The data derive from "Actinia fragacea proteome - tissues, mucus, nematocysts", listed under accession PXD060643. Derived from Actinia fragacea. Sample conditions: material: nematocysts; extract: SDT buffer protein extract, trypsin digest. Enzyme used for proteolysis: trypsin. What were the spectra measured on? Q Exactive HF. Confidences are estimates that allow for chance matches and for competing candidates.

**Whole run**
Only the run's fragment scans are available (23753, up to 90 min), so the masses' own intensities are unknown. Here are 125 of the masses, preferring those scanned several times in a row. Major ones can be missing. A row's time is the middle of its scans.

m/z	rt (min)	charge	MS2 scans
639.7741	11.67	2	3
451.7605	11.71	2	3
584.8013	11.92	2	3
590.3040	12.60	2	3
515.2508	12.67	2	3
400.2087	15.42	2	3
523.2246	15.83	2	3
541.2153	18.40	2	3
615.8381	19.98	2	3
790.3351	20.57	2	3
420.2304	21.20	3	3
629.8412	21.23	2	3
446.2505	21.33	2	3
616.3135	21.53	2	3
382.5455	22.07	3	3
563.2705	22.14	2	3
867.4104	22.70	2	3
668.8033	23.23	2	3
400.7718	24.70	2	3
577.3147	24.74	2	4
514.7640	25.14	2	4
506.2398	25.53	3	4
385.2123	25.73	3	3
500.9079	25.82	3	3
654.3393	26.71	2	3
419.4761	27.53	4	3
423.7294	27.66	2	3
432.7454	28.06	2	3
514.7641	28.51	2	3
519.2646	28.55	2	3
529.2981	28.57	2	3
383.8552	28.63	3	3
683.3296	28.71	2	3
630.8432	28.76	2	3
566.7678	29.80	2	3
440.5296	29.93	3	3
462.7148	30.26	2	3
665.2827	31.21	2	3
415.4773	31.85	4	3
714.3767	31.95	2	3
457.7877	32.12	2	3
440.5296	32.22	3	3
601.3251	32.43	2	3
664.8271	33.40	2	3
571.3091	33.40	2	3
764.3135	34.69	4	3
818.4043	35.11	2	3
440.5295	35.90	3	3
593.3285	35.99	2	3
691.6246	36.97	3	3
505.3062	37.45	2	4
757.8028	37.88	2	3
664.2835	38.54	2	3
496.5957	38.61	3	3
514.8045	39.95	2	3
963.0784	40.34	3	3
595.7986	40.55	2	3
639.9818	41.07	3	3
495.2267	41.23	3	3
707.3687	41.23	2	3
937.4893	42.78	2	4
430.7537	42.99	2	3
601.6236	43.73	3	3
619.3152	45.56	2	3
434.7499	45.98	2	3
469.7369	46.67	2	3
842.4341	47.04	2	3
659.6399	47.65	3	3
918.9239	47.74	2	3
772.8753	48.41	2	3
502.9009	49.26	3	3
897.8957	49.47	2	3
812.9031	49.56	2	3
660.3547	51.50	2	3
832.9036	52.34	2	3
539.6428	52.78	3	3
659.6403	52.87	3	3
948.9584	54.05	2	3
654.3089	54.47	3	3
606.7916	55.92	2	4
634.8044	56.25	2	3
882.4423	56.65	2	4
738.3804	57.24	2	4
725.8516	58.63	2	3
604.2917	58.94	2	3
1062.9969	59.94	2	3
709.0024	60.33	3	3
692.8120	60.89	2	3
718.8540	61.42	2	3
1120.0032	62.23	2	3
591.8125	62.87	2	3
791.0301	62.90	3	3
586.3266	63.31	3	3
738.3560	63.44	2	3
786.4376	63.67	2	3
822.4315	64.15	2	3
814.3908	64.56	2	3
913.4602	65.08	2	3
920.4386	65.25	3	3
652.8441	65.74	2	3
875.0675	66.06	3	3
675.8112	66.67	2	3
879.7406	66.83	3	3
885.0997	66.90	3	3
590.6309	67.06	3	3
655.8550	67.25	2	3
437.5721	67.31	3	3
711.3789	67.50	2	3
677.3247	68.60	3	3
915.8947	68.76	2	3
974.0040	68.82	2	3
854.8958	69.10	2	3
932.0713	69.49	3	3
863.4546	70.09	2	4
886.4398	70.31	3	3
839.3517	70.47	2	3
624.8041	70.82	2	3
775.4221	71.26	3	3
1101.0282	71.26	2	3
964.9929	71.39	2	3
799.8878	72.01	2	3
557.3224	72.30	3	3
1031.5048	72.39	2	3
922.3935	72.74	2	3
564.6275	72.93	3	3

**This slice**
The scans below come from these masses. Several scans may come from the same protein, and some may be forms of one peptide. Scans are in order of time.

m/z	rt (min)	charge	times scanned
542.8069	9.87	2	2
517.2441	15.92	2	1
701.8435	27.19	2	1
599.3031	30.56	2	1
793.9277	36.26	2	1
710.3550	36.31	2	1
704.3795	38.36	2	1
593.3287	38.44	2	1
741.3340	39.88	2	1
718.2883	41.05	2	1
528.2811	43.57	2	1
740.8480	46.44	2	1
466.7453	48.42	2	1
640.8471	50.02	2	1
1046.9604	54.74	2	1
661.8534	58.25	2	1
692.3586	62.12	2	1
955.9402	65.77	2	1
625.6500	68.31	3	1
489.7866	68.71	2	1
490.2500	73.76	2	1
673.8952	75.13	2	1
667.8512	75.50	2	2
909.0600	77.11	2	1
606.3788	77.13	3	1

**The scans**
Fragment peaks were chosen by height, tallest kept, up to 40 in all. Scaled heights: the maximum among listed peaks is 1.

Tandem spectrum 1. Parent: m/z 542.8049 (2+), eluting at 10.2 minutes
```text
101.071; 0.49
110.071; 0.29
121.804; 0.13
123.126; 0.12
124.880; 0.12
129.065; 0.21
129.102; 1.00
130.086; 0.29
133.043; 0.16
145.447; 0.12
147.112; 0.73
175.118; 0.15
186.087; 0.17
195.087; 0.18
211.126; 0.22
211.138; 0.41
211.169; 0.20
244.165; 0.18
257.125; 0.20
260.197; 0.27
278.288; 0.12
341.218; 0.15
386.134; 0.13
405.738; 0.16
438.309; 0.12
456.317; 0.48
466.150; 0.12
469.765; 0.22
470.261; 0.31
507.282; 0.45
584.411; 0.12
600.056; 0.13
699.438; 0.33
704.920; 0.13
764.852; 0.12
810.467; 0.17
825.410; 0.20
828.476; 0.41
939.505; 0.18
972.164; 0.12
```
Peak identities:
- 147.112: y1
- 260.197: y2
- 456.317: y4
- 584.411: y5
- 699.438: y6
- 828.476: y7
- 507.282: y9++
- 129.065: b2
- 257.125: b3
- 825.410: b8
- 129.102: y1-H2O
- 130.086: y1-NH3
- 438.309: y4-H2O
- 341.218: y6-H2O++
- 810.467: y7-H2O
- 405.738: y7-H2O++
- 939.505: y8-NH3
- 469.765: y8-H2O++
- 470.261: y8-NH3++
- 101.071: a2
- 186.087: int. GQ
Proposed peptide: AGQEDKPVLK [almost certain]
From: Sodium/potassium-transporting ATPase subunit alpha (LOC116297980, A0A6P8IAD9, Actinia tenebrosa)

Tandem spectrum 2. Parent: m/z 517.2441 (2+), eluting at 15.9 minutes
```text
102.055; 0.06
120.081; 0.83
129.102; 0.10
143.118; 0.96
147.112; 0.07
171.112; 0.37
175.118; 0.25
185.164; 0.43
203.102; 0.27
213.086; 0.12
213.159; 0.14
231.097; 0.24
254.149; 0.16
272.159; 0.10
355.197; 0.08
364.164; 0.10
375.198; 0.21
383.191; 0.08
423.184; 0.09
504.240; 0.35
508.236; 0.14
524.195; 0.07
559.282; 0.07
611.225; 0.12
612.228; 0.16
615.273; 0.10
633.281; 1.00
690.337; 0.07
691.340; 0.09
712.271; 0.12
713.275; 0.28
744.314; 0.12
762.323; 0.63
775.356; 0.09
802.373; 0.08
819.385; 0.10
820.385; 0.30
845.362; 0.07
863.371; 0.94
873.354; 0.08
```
Peak identities:
- 175.118: y1
- 375.198: y3
- 504.240: y4
- 633.281: y5
- 762.323: y6
- 863.371: y7
- 171.112: b2
- 272.159: b3
- 615.273: y5-H2O
- 744.314: y6-H2O
- 845.362: y7-H2O
- 423.184: y7-H2O++
- 254.149: b3-H2O
- 383.191: b4-H2O
- 143.118: a2
- 508.236: precursor-H2O++
- 203.102: int. TE-CO
- 213.086: int. TE-H2O
- 231.097: int. TE
- 102.055: immonium E
Proposed peptide: GLTEEEAER [almost certain]
From: Sodium/potassium-transporting ATPase subunit alpha (LOC116297980, A0A6P8IAD9, Actinia tenebrosa)

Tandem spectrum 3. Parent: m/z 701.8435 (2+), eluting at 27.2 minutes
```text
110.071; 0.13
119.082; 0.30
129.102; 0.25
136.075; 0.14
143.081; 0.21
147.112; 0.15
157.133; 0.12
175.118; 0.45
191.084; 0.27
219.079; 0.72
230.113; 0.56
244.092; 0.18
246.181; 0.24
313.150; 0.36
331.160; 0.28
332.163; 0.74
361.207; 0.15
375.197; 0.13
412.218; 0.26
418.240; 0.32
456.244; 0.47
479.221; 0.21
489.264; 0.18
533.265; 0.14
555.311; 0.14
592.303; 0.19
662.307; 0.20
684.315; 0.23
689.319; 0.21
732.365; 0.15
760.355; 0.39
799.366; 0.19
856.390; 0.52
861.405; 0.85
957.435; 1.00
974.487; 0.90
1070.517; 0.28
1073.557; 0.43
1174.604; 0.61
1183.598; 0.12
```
Peak identities: no assignments
Proposed peptide: unassigned
Part of the spectrum fits: SMLITGHEDGSVR, charge 2, m/z 701.34; its peaks: y1 175.118, b2 219.079, b3 332.163, y4 418.240, y5 533.265, y6 662.307, y7 799.366, y8 856.390, y9 957.435, y10 1070.517

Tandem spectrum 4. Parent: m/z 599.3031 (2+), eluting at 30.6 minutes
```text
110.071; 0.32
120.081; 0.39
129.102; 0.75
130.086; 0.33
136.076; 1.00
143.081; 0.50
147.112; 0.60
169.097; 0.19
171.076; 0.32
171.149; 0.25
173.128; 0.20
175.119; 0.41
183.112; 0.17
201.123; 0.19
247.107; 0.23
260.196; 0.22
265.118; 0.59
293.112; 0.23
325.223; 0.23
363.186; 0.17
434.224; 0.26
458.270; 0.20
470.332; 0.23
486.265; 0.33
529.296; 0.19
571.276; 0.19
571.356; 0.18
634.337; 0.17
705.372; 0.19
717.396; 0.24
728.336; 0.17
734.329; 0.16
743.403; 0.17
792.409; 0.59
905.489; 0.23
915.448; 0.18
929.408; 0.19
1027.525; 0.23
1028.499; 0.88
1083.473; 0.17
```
Peak identities:
- 147.112: y1
- 363.186: y3
- 434.224: y4
- 634.337: y6
- 705.372: y7
- 792.409: y8
- 905.489: y9
- 293.112: b2
- 129.102: y1-H2O
- 130.086: y1-NH3
- 265.118: a2
- 136.076: immonium Y
Proposed peptide: EYLSATVASEK [almost certain]
From: Glutamyl aminopeptidase-like (LOC116299876, A0A6P8IDN8, Actinia tenebrosa)

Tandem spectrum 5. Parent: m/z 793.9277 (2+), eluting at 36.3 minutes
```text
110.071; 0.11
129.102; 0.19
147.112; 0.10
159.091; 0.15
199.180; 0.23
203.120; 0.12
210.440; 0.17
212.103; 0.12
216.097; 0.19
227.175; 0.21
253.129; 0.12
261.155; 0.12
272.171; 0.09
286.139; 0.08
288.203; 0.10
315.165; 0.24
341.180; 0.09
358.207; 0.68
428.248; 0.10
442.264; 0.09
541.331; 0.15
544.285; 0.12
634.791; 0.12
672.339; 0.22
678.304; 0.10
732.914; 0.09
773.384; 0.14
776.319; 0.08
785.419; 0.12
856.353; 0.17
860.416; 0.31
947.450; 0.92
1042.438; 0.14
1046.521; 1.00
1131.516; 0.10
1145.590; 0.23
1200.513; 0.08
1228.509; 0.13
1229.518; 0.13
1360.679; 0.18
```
Peak identities:
- 272.171: y2
- 672.339: y7
- 773.384: y8
- 860.416: y9
- 947.450: y10
- 1046.521: y11
- 1145.590: y12
- 1360.679: y14
- 227.175: b2
- 442.264: b4
- 541.331: b5
- 199.180: a2
- 785.419: precursor-NH3++
- 216.097: int. SQ
- 315.165: int. SQV
- 428.248: int. LSQV
Proposed peptide: LLSQVVSSTGGAQSPR [almost certain]
From: Nuclear pore protein (LOC116293097, A0A6P8HIZ6, Actinia tenebrosa)

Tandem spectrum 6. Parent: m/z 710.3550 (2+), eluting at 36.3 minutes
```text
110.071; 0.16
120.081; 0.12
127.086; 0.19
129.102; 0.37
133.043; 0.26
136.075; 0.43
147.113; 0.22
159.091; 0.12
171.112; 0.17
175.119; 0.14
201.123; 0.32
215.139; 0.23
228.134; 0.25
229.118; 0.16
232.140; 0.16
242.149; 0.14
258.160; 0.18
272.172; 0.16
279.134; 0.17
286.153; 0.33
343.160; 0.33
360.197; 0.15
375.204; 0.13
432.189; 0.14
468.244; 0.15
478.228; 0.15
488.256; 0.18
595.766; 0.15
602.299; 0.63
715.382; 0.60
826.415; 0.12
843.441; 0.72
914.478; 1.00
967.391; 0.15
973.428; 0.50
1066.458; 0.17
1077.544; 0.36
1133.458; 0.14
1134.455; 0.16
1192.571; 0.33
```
Peak identities:
- 175.119: y1
- 232.140: y2
- 360.197: y3
- 488.256: y4
- 602.299: y5
- 715.382: y6
- 843.441: y7
- 914.478: y8
- 1077.544: y9
- 1192.571: y10
- 228.134: b3
- 343.160: b4
- 826.415: y7-NH3
- 171.112: int. GL
- 201.123: int. LD-CO
- 229.118: int. LD
- 242.149: int. QL
- 136.075: immonium Y
Proposed peptide: GGLDYAQLNQQGR [almost certain]
From: Uncharacterized protein LOC116300220 (LOC116300220, A0A6P8IA06, Actinia tenebrosa)

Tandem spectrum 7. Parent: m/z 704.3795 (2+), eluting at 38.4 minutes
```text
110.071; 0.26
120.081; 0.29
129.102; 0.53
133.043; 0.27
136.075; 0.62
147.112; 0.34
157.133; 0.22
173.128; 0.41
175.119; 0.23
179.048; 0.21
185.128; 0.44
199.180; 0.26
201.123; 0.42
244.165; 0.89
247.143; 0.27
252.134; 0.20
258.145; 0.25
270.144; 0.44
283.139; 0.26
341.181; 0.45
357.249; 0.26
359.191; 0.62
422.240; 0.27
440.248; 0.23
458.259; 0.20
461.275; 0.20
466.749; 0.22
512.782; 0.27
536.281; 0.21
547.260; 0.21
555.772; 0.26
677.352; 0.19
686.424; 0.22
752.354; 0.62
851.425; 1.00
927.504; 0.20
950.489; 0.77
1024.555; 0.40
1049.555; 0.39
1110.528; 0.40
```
Peak identities:
- 147.112: y1
- 422.240: y3
- 536.281: y4
- 752.354: y6
- 851.425: y7
- 950.489: y8
- 1049.555: y9
- 201.123: b2
- 359.191: b4
- 458.259: b5
- 129.102: y1-H2O
- 258.145: y2-NH3
- 466.749: y8-H2O++
- 270.144: b3-H2O
- 341.181: b4-H2O
- 440.248: b5-H2O
- 173.128: a2
- 120.081: immonium F
Proposed peptide: VTSAVVVSENFQK [almost certain]
From: Uncharacterized protein LOC116304185 (LOC116304185, A0A6P8IRG2, Actinia tenebrosa)

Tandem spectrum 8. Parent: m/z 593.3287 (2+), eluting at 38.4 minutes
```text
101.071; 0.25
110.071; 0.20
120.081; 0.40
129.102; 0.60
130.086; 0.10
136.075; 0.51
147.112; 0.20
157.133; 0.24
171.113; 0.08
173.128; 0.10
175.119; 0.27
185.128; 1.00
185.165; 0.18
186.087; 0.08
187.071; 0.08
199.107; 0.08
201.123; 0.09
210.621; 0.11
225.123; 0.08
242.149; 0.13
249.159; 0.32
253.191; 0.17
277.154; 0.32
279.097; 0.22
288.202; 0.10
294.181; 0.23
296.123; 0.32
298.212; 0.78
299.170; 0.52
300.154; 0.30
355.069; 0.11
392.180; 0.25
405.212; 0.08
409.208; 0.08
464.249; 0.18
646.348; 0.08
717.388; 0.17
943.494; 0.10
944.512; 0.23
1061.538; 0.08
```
Peak identities:
- 175.119: y1
- 646.348: y6
- 717.388: y7
- 944.512: y9
- 242.149: b2
- 464.249: y9-NH3++
- 225.123: b2-NH3
- 101.071: immonium Q
Proposed peptide: LQNLAVSVADR [about even]
From: Nuclear pore protein (LOC116293097, A0A6P8HIZ6, Actinia tenebrosa), if the peptide is right

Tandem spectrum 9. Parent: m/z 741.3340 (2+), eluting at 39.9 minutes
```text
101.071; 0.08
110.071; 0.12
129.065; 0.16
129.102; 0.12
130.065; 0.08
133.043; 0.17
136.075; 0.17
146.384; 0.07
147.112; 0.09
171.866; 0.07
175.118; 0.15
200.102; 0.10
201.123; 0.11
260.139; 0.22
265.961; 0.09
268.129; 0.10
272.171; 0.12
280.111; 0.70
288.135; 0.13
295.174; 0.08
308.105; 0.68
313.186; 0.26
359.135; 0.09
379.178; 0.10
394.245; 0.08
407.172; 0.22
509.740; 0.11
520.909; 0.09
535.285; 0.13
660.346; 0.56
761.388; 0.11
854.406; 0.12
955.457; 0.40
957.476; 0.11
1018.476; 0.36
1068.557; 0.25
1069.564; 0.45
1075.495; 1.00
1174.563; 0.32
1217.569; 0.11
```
Peak identities:
- 175.118: y1
- 660.346: y5
- 761.388: y6
- 1018.476: y8
- 509.740: y8++
- 1075.495: y9
- 1174.563: y10
- 308.105: b2
- 407.172: b3
- 133.043: a1
- 280.111: a2
- 379.178: a3
- 359.135: int. PC(+57.02)T
- 101.071: immonium Q
- 136.075: immonium Y
Proposed peptide: C(+57.02)FVGPC(+57.02)TPPQYR [almost certain]
From: Flavin-containing monooxygenase (LOC116294757, A0A6P8I087, Actinia tenebrosa)

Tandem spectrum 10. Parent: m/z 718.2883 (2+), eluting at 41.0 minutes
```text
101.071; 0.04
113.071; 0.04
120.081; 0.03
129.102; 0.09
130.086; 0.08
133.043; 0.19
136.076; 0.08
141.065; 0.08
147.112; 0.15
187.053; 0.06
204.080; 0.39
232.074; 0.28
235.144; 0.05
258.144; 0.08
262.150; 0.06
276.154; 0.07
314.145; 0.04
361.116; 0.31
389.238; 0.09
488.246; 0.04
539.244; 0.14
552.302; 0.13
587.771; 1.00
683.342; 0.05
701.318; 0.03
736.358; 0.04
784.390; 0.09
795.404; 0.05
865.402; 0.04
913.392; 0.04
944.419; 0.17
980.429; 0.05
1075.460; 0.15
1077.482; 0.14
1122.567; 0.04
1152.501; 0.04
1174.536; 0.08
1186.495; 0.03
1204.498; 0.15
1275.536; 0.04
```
Peak identities:
- 147.112: y1
- 276.154: y2
- 389.238: y3
- 552.302: y4
- 683.342: y5
- 784.390: y6
- 944.419: y7
- 1075.460: y8
- 1204.498: y9
- 1275.536: y10
- 232.074: b2
- 361.116: b3
- 129.102: y1-H2O
- 130.086: y1-NH3
- 258.144: y2-H2O
- 1186.495: y9-H2O
- 133.043: a1
- 204.080: a2
- 136.076: immonium Y
Proposed peptide: C(+57.02)AEMC(+57.02)TMYLEK [almost certain]
From: Uncharacterized protein LOC116292216 (LOC116292216, A0A6P8HG05, Actinia tenebrosa)
Probable second peptide in the scan: YVPPDEFTPESR, charge 2, m/z 718.84; its peaks: y2 262.150, y4 488.246, y6 736.358, y7 865.402, y8 980.429, y9 1077.482, y10 1174.536

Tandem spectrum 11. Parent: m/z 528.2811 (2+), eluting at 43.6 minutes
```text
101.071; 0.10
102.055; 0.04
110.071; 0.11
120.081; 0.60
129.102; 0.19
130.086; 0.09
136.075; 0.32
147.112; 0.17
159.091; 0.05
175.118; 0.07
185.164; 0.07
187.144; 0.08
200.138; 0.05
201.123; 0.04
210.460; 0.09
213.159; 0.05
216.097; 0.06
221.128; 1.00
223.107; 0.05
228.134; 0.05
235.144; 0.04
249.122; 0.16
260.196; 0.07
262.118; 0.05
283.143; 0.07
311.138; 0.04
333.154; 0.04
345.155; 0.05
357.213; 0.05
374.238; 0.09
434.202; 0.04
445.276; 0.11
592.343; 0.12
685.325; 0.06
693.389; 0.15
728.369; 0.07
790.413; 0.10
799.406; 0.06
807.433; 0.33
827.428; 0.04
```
Peak identities:
- 147.112: y1
- 260.196: y2
- 374.238: y3
- 445.276: y4
- 592.343: y5
- 693.389: y6
- 807.433: y7
- 249.122: b2
- 129.102: y1-H2O
- 130.086: y1-NH3
- 357.213: y3-NH3
- 790.413: y7-NH3
- 345.155: b3-H2O
- 221.128: a2
- 200.138: int. NL-CO
- 216.097: int. NT
- 228.134: int. NL
- 262.118: int. FN
- 333.154: int. FAN
- 434.202: int. NTFA
- 120.081: immonium F
Proposed peptide: TFNTFANLK [almost certain]
From: Zinc finger protein 135-like (LOC116302794, A0A6P8IMF8, Actinia tenebrosa)

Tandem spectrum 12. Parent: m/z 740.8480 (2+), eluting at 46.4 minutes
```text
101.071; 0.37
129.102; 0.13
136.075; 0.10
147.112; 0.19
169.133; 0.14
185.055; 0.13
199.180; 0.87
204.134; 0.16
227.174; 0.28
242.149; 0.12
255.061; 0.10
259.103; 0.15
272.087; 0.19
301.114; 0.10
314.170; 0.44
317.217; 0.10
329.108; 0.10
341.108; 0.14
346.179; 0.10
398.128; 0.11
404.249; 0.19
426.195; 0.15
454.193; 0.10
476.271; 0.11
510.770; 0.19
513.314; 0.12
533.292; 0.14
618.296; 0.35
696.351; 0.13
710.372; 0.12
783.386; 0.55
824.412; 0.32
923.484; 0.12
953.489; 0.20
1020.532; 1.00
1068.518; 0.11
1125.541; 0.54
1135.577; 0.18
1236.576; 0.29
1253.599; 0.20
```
Peak identities:
- 147.112: y1
- 476.271: y4
- 710.372: y6
- 824.412: y7
- 923.484: y8
- 1020.532: y9
- 510.770: y9++
- 129.102: y1-H2O
- 185.055: b2-H2O
- 272.087: b3-H2O
- 329.108: b4-H2O
- 259.103: int. SGN
Proposed peptide: DSSGNPVNSFDTIK [highly likely]
From: Uncharacterized protein LOC116292216 (LOC116292216, A0A6P8HG05, Actinia tenebrosa)
Probable second peptide in the scan: IIQGDGISYESLGK, charge 2, m/z 740.39; its peaks: y2 204.134, b2 227.174, y3 317.217, y4 404.249, y5 533.292, y6 696.351, y7 783.386, y9 953.489, y10 1068.518, y11 1125.541, y12 1253.599

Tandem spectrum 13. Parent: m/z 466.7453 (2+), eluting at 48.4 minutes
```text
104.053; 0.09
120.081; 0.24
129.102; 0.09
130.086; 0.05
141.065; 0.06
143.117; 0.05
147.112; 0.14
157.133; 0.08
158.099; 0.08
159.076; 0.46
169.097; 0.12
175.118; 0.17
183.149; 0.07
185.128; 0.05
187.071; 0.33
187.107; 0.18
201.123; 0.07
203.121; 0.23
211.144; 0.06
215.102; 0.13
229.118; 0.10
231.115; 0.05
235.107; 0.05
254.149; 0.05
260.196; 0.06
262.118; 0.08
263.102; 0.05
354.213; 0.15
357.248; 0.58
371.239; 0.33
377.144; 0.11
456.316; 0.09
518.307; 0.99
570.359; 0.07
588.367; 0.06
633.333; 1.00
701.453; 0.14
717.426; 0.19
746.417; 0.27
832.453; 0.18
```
Peak identities:
- 175.118: y1
- 371.239: y3
- 518.307: y4
- 633.333: y5
- 746.417: y6
- 187.071: b2
- 354.213: y3-NH3
- 159.076: a2
- 157.133: int. AI-CO
- 185.128: int. AI
- 201.123: int. ID-CO
- 229.118: int. ID
- 235.107: int. DF-CO
- 263.102: int. DF
- 120.081: immonium F
Proposed peptide: DAIDFPVR [almost certain]
From: Uncharacterized protein LOC116292216 (LOC116292216, A0A6P8HG05, Actinia tenebrosa)
Probable second peptide in the scan: VDFNVPLK, charge 2, m/z 466.27; its peaks: y1 147.112, b2 215.102, y2 260.196, y3 357.248, y4 456.316, y5 570.359, y6 717.426, y7 832.453

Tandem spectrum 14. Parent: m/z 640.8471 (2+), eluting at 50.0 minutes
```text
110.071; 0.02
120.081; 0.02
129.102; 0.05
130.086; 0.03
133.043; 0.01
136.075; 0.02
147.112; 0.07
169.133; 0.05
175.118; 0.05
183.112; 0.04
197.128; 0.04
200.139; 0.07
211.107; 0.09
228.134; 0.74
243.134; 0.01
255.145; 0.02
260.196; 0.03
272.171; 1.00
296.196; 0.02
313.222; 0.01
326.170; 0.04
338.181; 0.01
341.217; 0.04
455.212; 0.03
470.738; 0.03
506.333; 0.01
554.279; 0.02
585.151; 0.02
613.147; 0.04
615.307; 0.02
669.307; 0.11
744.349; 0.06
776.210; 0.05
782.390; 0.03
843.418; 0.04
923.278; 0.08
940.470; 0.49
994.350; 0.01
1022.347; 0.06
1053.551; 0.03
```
Peak identities: no assignments
Proposed peptide: none found

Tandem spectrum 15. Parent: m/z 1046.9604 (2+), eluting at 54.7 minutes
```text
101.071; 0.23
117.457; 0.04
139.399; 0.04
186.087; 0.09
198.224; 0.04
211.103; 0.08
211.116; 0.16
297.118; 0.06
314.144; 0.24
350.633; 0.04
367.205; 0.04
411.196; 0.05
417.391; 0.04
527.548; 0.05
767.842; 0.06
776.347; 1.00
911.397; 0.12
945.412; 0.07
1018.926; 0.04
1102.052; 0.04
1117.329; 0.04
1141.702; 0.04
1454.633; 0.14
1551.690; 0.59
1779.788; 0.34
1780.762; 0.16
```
Peak identities:
- 911.397: y7
- 1454.633: y12
- 1551.690: y13
- 776.347: y13++
- 1779.788: y15
- 186.087: b2
- 314.144: b3
- 411.196: b4
- 945.412: y16-H2O++
- 297.118: b3-NH3
- 101.071: immonium Q
Proposed peptide: NAQPMPPMTVDDC(+57.02)YQIGR [highly likely]
From: procollagen-proline 4-dioxygenase (LOC116299395, A0A6P8IE07, Actinia tenebrosa)

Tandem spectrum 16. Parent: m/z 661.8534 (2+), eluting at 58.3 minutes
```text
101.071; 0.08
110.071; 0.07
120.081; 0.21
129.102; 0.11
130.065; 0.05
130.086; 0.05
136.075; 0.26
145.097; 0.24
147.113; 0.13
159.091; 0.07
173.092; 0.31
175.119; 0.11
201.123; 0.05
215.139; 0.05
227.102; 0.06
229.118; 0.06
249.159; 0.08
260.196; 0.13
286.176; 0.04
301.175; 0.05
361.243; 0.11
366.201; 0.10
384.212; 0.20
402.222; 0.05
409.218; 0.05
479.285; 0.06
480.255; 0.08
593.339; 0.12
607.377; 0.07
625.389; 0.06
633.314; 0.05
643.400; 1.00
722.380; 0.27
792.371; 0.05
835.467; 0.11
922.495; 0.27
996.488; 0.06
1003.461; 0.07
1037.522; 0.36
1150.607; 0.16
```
Peak identities:
- 175.119: y1
- 409.218: y3
- 480.255: y4
- 593.339: y5
- 722.380: y6
- 835.467: y7
- 922.495: y8
- 1037.522: y9
- 1150.607: y10
- 173.092: b2
- 286.176: b3
- 145.097: a2
- 201.123: int. SI
- 229.118: int. LD
- 136.075: immonium Y
Proposed peptide: TALDSIELAYAR [almost certain]
From: Nuclear pore protein (LOC116293097, A0A6P8HIZ6, Actinia tenebrosa)

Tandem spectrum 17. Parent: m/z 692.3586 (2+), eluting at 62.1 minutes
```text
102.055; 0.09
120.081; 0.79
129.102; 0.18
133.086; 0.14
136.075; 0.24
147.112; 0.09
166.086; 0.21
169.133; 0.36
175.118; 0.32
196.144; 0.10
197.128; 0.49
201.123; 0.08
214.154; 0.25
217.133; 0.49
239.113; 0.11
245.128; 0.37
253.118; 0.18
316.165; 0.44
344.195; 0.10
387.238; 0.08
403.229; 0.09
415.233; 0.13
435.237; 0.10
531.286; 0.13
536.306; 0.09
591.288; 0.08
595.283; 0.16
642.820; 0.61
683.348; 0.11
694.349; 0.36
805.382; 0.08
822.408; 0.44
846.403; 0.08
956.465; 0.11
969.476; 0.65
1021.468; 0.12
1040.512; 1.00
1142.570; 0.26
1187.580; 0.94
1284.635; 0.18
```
Peak identities:
- 175.118: y1
- 403.229: y3
- 531.286: y4
- 694.349: y5
- 822.408: y6
- 969.476: y7
- 1040.512: y8
- 1187.580: y9
- 1284.635: y10
- 642.820: y10++
- 197.128: b2
- 344.195: b3
- 415.233: b4
- 805.382: y6-NH3
- 169.133: a2
- 387.238: a4
- 683.348: precursor-H2O++
- 217.133: int. PF-CO
- 245.128: int. PF
- 316.165: int. PFA
- 591.288: int. PFAFQ
- 120.081: immonium F
- 136.075: immonium Y
Proposed peptide: VPFAFQYQLDR [almost certain]
From: Zinc finger protein 135-like (LOC116302794, A0A6P8IMF8, Actinia tenebrosa)

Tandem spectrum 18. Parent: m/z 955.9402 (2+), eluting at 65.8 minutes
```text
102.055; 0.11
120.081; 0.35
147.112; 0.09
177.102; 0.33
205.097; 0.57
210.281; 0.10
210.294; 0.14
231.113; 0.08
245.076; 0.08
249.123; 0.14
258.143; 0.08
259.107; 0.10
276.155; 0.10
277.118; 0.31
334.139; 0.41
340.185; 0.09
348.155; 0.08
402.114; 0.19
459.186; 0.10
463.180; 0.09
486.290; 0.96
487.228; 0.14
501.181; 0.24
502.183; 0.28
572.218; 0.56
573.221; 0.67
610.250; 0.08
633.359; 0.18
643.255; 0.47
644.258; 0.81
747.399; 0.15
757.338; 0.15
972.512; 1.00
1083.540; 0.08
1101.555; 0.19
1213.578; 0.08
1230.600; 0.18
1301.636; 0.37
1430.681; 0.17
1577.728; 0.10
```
Peak identities:
- 147.112: y1
- 276.155: y2
- 486.290: y4
- 633.359: y5
- 747.399: y6
- 972.512: y8
- 1101.555: y9
- 1230.600: y10
- 1301.636: y11
- 1430.681: y12
- 205.097: b2
- 334.139: b3
- 610.250: b5
- 258.143: y2-H2O
- 1083.540: y9-H2O
- 1213.578: y10-NH3
- 177.102: a2
- 249.123: int. FE-CO
- 259.107: int. FE-H2O
- 277.118: int. FE
- 340.185: int. PLE
- 348.155: int. FEA
- 487.228: int. PQNF
- 102.055: immonium E
- 120.081: immonium F
Proposed peptide: GFEFEAEEPQNFPLEK [almost certain]
From: Sodium/potassium-transporting ATPase subunit alpha (LOC116297980, A0A6P8IAD9, Actinia tenebrosa)

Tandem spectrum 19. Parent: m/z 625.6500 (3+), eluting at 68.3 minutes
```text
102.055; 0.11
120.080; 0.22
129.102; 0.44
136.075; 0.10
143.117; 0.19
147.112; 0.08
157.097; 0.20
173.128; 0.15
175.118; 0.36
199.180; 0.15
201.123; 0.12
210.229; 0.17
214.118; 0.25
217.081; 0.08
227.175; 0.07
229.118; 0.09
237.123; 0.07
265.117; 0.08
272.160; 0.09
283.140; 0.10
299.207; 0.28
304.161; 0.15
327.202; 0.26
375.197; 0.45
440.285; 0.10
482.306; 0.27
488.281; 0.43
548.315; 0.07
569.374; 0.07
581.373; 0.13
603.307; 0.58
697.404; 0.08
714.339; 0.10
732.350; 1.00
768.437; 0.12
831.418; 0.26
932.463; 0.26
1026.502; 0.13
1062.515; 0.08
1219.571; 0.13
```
Peak identities:
- 175.118: y1
- 304.161: y2
- 375.197: y3
- 488.281: y4
- 603.307: y5
- 732.350: y6
- 831.418: y7
- 932.463: y8
- 1219.571: y11
- 157.097: b2
- 214.118: b3
- 327.202: b4
- 440.285: b5
- 714.339: y6-H2O
- 1026.502: b11-H2O
- 129.102: a2
- 299.207: a4
- 173.128: int. IS-CO
- 199.180: int. II-CO
- 201.123: int. IS
- 217.081: int. SE
- 227.175: int. II
- 229.118: int. VE
- 102.055: immonium E
Proposed peptide: GVGIISEGTETVEDIAER [almost certain]
From: Sodium/potassium-transporting ATPase subunit alpha (LOC116297980, A0A6P8IAD9, Actinia tenebrosa)

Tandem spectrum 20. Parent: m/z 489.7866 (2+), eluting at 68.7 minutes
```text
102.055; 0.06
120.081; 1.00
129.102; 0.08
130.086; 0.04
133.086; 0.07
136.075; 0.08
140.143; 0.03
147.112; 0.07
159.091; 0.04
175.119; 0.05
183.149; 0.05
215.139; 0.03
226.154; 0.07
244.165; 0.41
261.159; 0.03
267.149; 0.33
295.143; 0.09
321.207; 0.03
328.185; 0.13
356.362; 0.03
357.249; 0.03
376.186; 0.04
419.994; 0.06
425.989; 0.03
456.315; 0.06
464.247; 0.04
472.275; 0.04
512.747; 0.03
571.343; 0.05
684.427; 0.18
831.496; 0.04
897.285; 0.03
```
Peak identities:
- 147.112: y1
- 244.165: y2
- 357.249: y3
- 456.315: y4
- 571.343: y5
- 684.427: y6
- 831.496: y7
- 295.143: b2
- 129.102: y1-H2O
- 130.086: y1-NH3
- 226.154: y2-H2O
- 267.149: a2
- 261.159: int. FI
- 328.185: int. IDV
- 376.186: int. FID
- 120.081: immonium F
Proposed peptide: FFIDVLPK [almost certain]
From: Uncharacterized protein LOC116300220 (LOC116300220, A0A6P8IA06, Actinia tenebrosa)

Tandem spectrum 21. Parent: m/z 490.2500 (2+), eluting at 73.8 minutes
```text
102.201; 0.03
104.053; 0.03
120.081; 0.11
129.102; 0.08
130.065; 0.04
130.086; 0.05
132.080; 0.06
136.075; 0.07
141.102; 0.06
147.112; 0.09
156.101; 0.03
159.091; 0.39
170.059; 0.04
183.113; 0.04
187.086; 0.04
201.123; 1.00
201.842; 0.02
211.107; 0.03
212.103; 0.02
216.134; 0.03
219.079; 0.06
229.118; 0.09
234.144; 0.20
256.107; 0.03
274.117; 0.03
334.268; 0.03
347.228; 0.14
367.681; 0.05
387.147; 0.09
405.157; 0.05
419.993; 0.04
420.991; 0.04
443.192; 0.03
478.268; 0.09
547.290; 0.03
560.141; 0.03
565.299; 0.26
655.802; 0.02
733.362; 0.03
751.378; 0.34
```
Peak identities:
- 147.112: y1
- 234.144: y2
- 347.228: y3
- 478.268: y4
- 565.299: y5
- 751.378: y6
- 229.118: b2
- 129.102: y1-H2O
- 130.086: y1-NH3
- 216.134: y2-H2O
- 547.290: y5-H2O
- 733.362: y6-H2O
- 367.681: y6-NH3++
- 211.107: b2-H2O
- 201.123: a2
- 219.079: int. SM
- 256.107: int. WS-H2O
- 274.117: int. WS
- 387.147: int. WSM-H2O
- 405.157: int. WSM
- 104.053: immonium M
- 159.091: immonium W
Proposed peptide: DLWSMLSK [almost certain]
From: Glutamyl aminopeptidase-like (LOC116299876, A0A6P8IDN8, Actinia tenebrosa)

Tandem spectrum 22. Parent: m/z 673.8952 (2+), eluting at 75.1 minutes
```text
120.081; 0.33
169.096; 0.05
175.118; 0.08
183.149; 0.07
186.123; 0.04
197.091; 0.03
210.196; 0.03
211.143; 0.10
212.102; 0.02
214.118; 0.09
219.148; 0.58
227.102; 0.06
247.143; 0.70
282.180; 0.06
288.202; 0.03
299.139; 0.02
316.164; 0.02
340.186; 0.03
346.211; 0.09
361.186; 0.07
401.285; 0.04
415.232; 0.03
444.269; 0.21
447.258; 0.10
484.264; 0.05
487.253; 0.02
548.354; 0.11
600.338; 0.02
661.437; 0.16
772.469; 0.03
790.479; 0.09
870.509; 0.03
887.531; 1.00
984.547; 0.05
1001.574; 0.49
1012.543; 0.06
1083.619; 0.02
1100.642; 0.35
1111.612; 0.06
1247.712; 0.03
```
Peak identities:
- 175.118: y1
- 288.202: y2
- 401.285: y3
- 548.354: y4
- 661.437: y5
- 790.479: y6
- 887.531: y7
- 444.269: y7++
- 1001.574: y8
- 1100.642: y9
- 1247.712: y10
- 247.143: b2
- 346.211: b3
- 772.469: y6-H2O
- 870.509: y7-NH3
- 984.547: y8-NH3
- 1083.619: y9-NH3
- 219.148: a2
- 186.123: int. VN-CO
- 212.102: int. NP
- 214.118: int. VN
- 227.102: int. PE
- 340.186: int. PEI
- 361.186: int. FVN
- 487.253: int. PEIF
- 600.338: int. PEIFI
- 120.081: immonium F
Proposed peptide: VFVNPEIFIIR [almost certain]
From: procollagen-proline 4-dioxygenase (LOC116299395, A0A6P8IE07, Actinia tenebrosa)

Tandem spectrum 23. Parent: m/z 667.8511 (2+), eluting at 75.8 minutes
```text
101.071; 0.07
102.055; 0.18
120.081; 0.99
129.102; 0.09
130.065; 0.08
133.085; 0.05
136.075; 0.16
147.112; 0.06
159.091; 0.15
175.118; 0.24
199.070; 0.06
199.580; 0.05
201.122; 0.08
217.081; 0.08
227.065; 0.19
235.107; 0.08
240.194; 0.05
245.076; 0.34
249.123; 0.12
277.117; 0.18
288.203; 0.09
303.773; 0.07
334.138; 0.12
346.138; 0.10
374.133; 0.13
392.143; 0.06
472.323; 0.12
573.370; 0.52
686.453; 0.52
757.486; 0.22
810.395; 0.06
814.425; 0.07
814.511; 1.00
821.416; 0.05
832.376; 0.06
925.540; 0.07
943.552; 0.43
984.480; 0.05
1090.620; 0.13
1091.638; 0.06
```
Peak identities:
- 175.118: y1
- 288.203: y2
- 472.323: y4
- 573.370: y5
- 686.453: y6
- 757.486: y7
- 814.511: y8
- 943.552: y9
- 1090.620: y10
- 245.076: b2
- 392.143: b3
- 925.540: y9-H2O
- 227.065: b2-H2O
- 374.133: b3-H2O
- 102.055: a1
- 217.081: a2
- 249.123: int. FE-CO
- 277.117: int. FE
- 334.138: int. FEG
- 120.081: immonium F
Proposed peptide: EDFEGAITALLR [almost certain]
From: procollagen-proline 4-dioxygenase (LOC116299395, A0A6P8IE07, Actinia tenebrosa)

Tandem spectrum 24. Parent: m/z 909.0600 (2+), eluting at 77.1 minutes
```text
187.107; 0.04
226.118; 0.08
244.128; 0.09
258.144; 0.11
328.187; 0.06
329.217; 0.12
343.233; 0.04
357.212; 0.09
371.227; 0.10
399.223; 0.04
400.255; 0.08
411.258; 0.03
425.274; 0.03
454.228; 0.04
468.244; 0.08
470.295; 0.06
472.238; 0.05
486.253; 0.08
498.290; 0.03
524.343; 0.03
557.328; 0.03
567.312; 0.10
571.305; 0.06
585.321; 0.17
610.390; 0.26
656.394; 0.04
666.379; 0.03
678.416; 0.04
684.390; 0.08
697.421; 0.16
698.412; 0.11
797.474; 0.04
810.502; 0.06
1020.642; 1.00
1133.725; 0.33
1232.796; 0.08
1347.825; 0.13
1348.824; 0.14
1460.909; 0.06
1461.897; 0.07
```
Peak identities:
- 343.233: y3
- 400.255: y4
- 610.390: y6
- 697.421: y7
- 810.502: y8
- 1020.642: y10
- 1133.725: y11
- 1232.796: y12
- 1347.825: y13
- 1460.909: y14
- 187.107: b2
- 244.128: b3
- 357.212: b4
- 470.295: b5
- 585.321: b6
- 684.390: b7
- 797.474: b8
- 226.118: b3-H2O
- 567.312: b6-H2O
- 666.379: b7-H2O
- 329.217: a4
- 557.328: a6
- 656.394: a7
- 258.144: int. SGL
- 328.187: int. LDV
- 371.227: int. SGLL
- 399.223: int. GLLD
- 411.258: int. PILS
- 1348.824: y13 13C
Proposed peptide: VSGLLDVLPILSPLGPVK [almost certain]
From: Beta-galactosidase (LOC116296428, A0A6P8HY59, Actinia tenebrosa)

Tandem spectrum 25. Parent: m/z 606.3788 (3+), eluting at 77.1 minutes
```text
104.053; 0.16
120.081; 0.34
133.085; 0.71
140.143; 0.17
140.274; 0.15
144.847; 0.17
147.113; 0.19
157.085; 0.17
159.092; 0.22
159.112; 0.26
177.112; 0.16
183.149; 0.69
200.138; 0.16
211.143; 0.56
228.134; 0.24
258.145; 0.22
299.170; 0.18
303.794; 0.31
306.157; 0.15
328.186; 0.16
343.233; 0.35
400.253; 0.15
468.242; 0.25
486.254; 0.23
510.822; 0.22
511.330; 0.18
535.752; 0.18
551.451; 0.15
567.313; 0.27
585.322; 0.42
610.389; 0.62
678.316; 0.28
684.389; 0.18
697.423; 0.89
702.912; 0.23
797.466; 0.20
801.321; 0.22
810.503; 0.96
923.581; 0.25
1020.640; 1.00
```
The same neutral mass as scan 24, at another charge and at about the same time. Recurring here: scan 24's b7, b8, y3, y4, y6, y7, y8 and y10.
Peak identities:
- 147.113: y1
- 343.233: y3
- 400.253: y4
- 610.389: y6
- 697.423: y7
- 810.503: y8
- 923.581: y9
- 1020.640: y10
- 510.822: y10++
- 585.322: b6
- 684.389: b7
- 797.466: b8
- 567.313: b6-H2O
- 159.112: a2
- 183.149: int. LP-CO
- 211.143: int. LP
- 258.145: int. SGL
- 328.186: int. LDV
Proposed peptide: VSGLLDVLPILSPLGPVK [almost certain]
From: Beta-galactosidase (LOC116296428, A0A6P8HY59, Actinia tenebrosa)

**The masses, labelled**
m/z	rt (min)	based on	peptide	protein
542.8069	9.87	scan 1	AGQEDKPVLK	Sodium/potassium-transporting ATPase subunit alpha (A0A6P8IAD9)
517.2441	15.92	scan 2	GLTEEEAER	Sodium/potassium-transporting ATPase subunit alpha (A0A6P8IAD9)
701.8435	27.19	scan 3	unknown	-
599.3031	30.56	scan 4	EYLSATVASEK	Glutamyl aminopeptidase-like (A0A6P8IDN8)
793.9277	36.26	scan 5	LLSQVVSSTGGAQSPR	Nuclear pore protein (A0A6P8HIZ6)
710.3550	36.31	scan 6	GGLDYAQLNQQGR	Uncharacterized protein LOC116300220 (A0A6P8IA06)
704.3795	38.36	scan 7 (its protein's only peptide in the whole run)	VTSAVVVSENFQK	Uncharacterized protein LOC116304185 (A0A6P8IRG2) (rests on one peptide)
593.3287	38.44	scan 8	LQNLAVSVADR (uncertain)	Nuclear pore protein (A0A6P8HIZ6), if the peptide is right
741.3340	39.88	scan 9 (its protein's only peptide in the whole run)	C(+57.02)FVGPC(+57.02)TPPQYR	Flavin-containing monooxygenase (A0A6P8I087) (rests on one peptide)
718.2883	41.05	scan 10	C(+57.02)AEMC(+57.02)TMYLEK	Uncharacterized protein LOC116292216 (A0A6P8HG05)
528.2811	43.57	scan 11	TFNTFANLK	Zinc finger protein 135-like (A0A6P8IMF8)
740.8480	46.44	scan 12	DSSGNPVNSFDTIK	Uncharacterized protein LOC116292216 (A0A6P8HG05)
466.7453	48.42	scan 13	DAIDFPVR	Uncharacterized protein LOC116292216 (A0A6P8HG05)
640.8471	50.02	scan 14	unknown	-
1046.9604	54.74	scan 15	NAQPMPPMTVDDC(+57.02)YQIGR	procollagen-proline 4-dioxygenase (A0A6P8IE07)
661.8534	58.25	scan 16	TALDSIELAYAR	Nuclear pore protein (A0A6P8HIZ6)
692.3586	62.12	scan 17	VPFAFQYQLDR	Zinc finger protein 135-like (A0A6P8IMF8)
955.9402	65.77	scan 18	GFEFEAEEPQNFPLEK	Sodium/potassium-transporting ATPase subunit alpha (A0A6P8IAD9)
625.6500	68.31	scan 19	GVGIISEGTETVEDIAER	Sodium/potassium-transporting ATPase subunit alpha (A0A6P8IAD9)
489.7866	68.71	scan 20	FFIDVLPK	Uncharacterized protein LOC116300220 (A0A6P8IA06)
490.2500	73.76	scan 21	DLWSMLSK	Glutamyl aminopeptidase-like (A0A6P8IDN8)
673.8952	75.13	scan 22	VFVNPEIFIIR	procollagen-proline 4-dioxygenase (A0A6P8IE07)
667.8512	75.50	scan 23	EDFEGAITALLR	procollagen-proline 4-dioxygenase (A0A6P8IE07)
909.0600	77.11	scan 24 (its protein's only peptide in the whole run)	VSGLLDVLPILSPLGPVK	Beta-galactosidase (A0A6P8HY59) (rests on one peptide)
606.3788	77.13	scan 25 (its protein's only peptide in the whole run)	VSGLLDVLPILSPLGPVK	Beta-galactosidase (A0A6P8HY59) (rests on one peptide)

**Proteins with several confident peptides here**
- Scans 1, 2, 18 and 19: 4 peptides of Sodium/potassium-transporting ATPase subunit alpha (LOC116297980, A0A6P8IAD9, Actinia tenebrosa). These scans cover residues 103-111, 476-485, 622-637 and 685-702 of its 1078 residues.
- Scans 4 and 21: 2 peptides of Glutamyl aminopeptidase-like (LOC116299876, A0A6P8IDN8, Actinia tenebrosa). These scans cover residues 561-568 and 855-865 of its 1081 residues.
- Scans 5 and 16: 2 peptides of Nuclear pore protein (LOC116293097, A0A6P8HIZ6, Actinia tenebrosa). These scans cover residues 174-185 and 644-659 of its 821 residues. Scan 8 may belong here too.
- Scans 6 and 20: 2 peptides of Uncharacterized protein LOC116300220 (LOC116300220, A0A6P8IA06, Actinia tenebrosa). These scans cover residues 318-325 and 1130-1142 of its 1712 residues.
- Scans 10, 12 and 13: 3 peptides of Uncharacterized protein LOC116292216 (LOC116292216, A0A6P8HG05, Actinia tenebrosa). These scans cover residues 64-82 and 231-244 of its 286 residues.
- Scans 11 and 17: 2 peptides of Zinc finger protein 135-like (LOC116302794, A0A6P8IMF8, Actinia tenebrosa). These scans cover residues 446-456 and 503-511 of its 763 residues.
- Scans 15, 22 and 23: 3 peptides of procollagen-proline 4-dioxygenase (LOC116299395, A0A6P8IE07, Actinia tenebrosa). These scans cover residues 129-140, 159-176 and 343-353 of its 545 residues.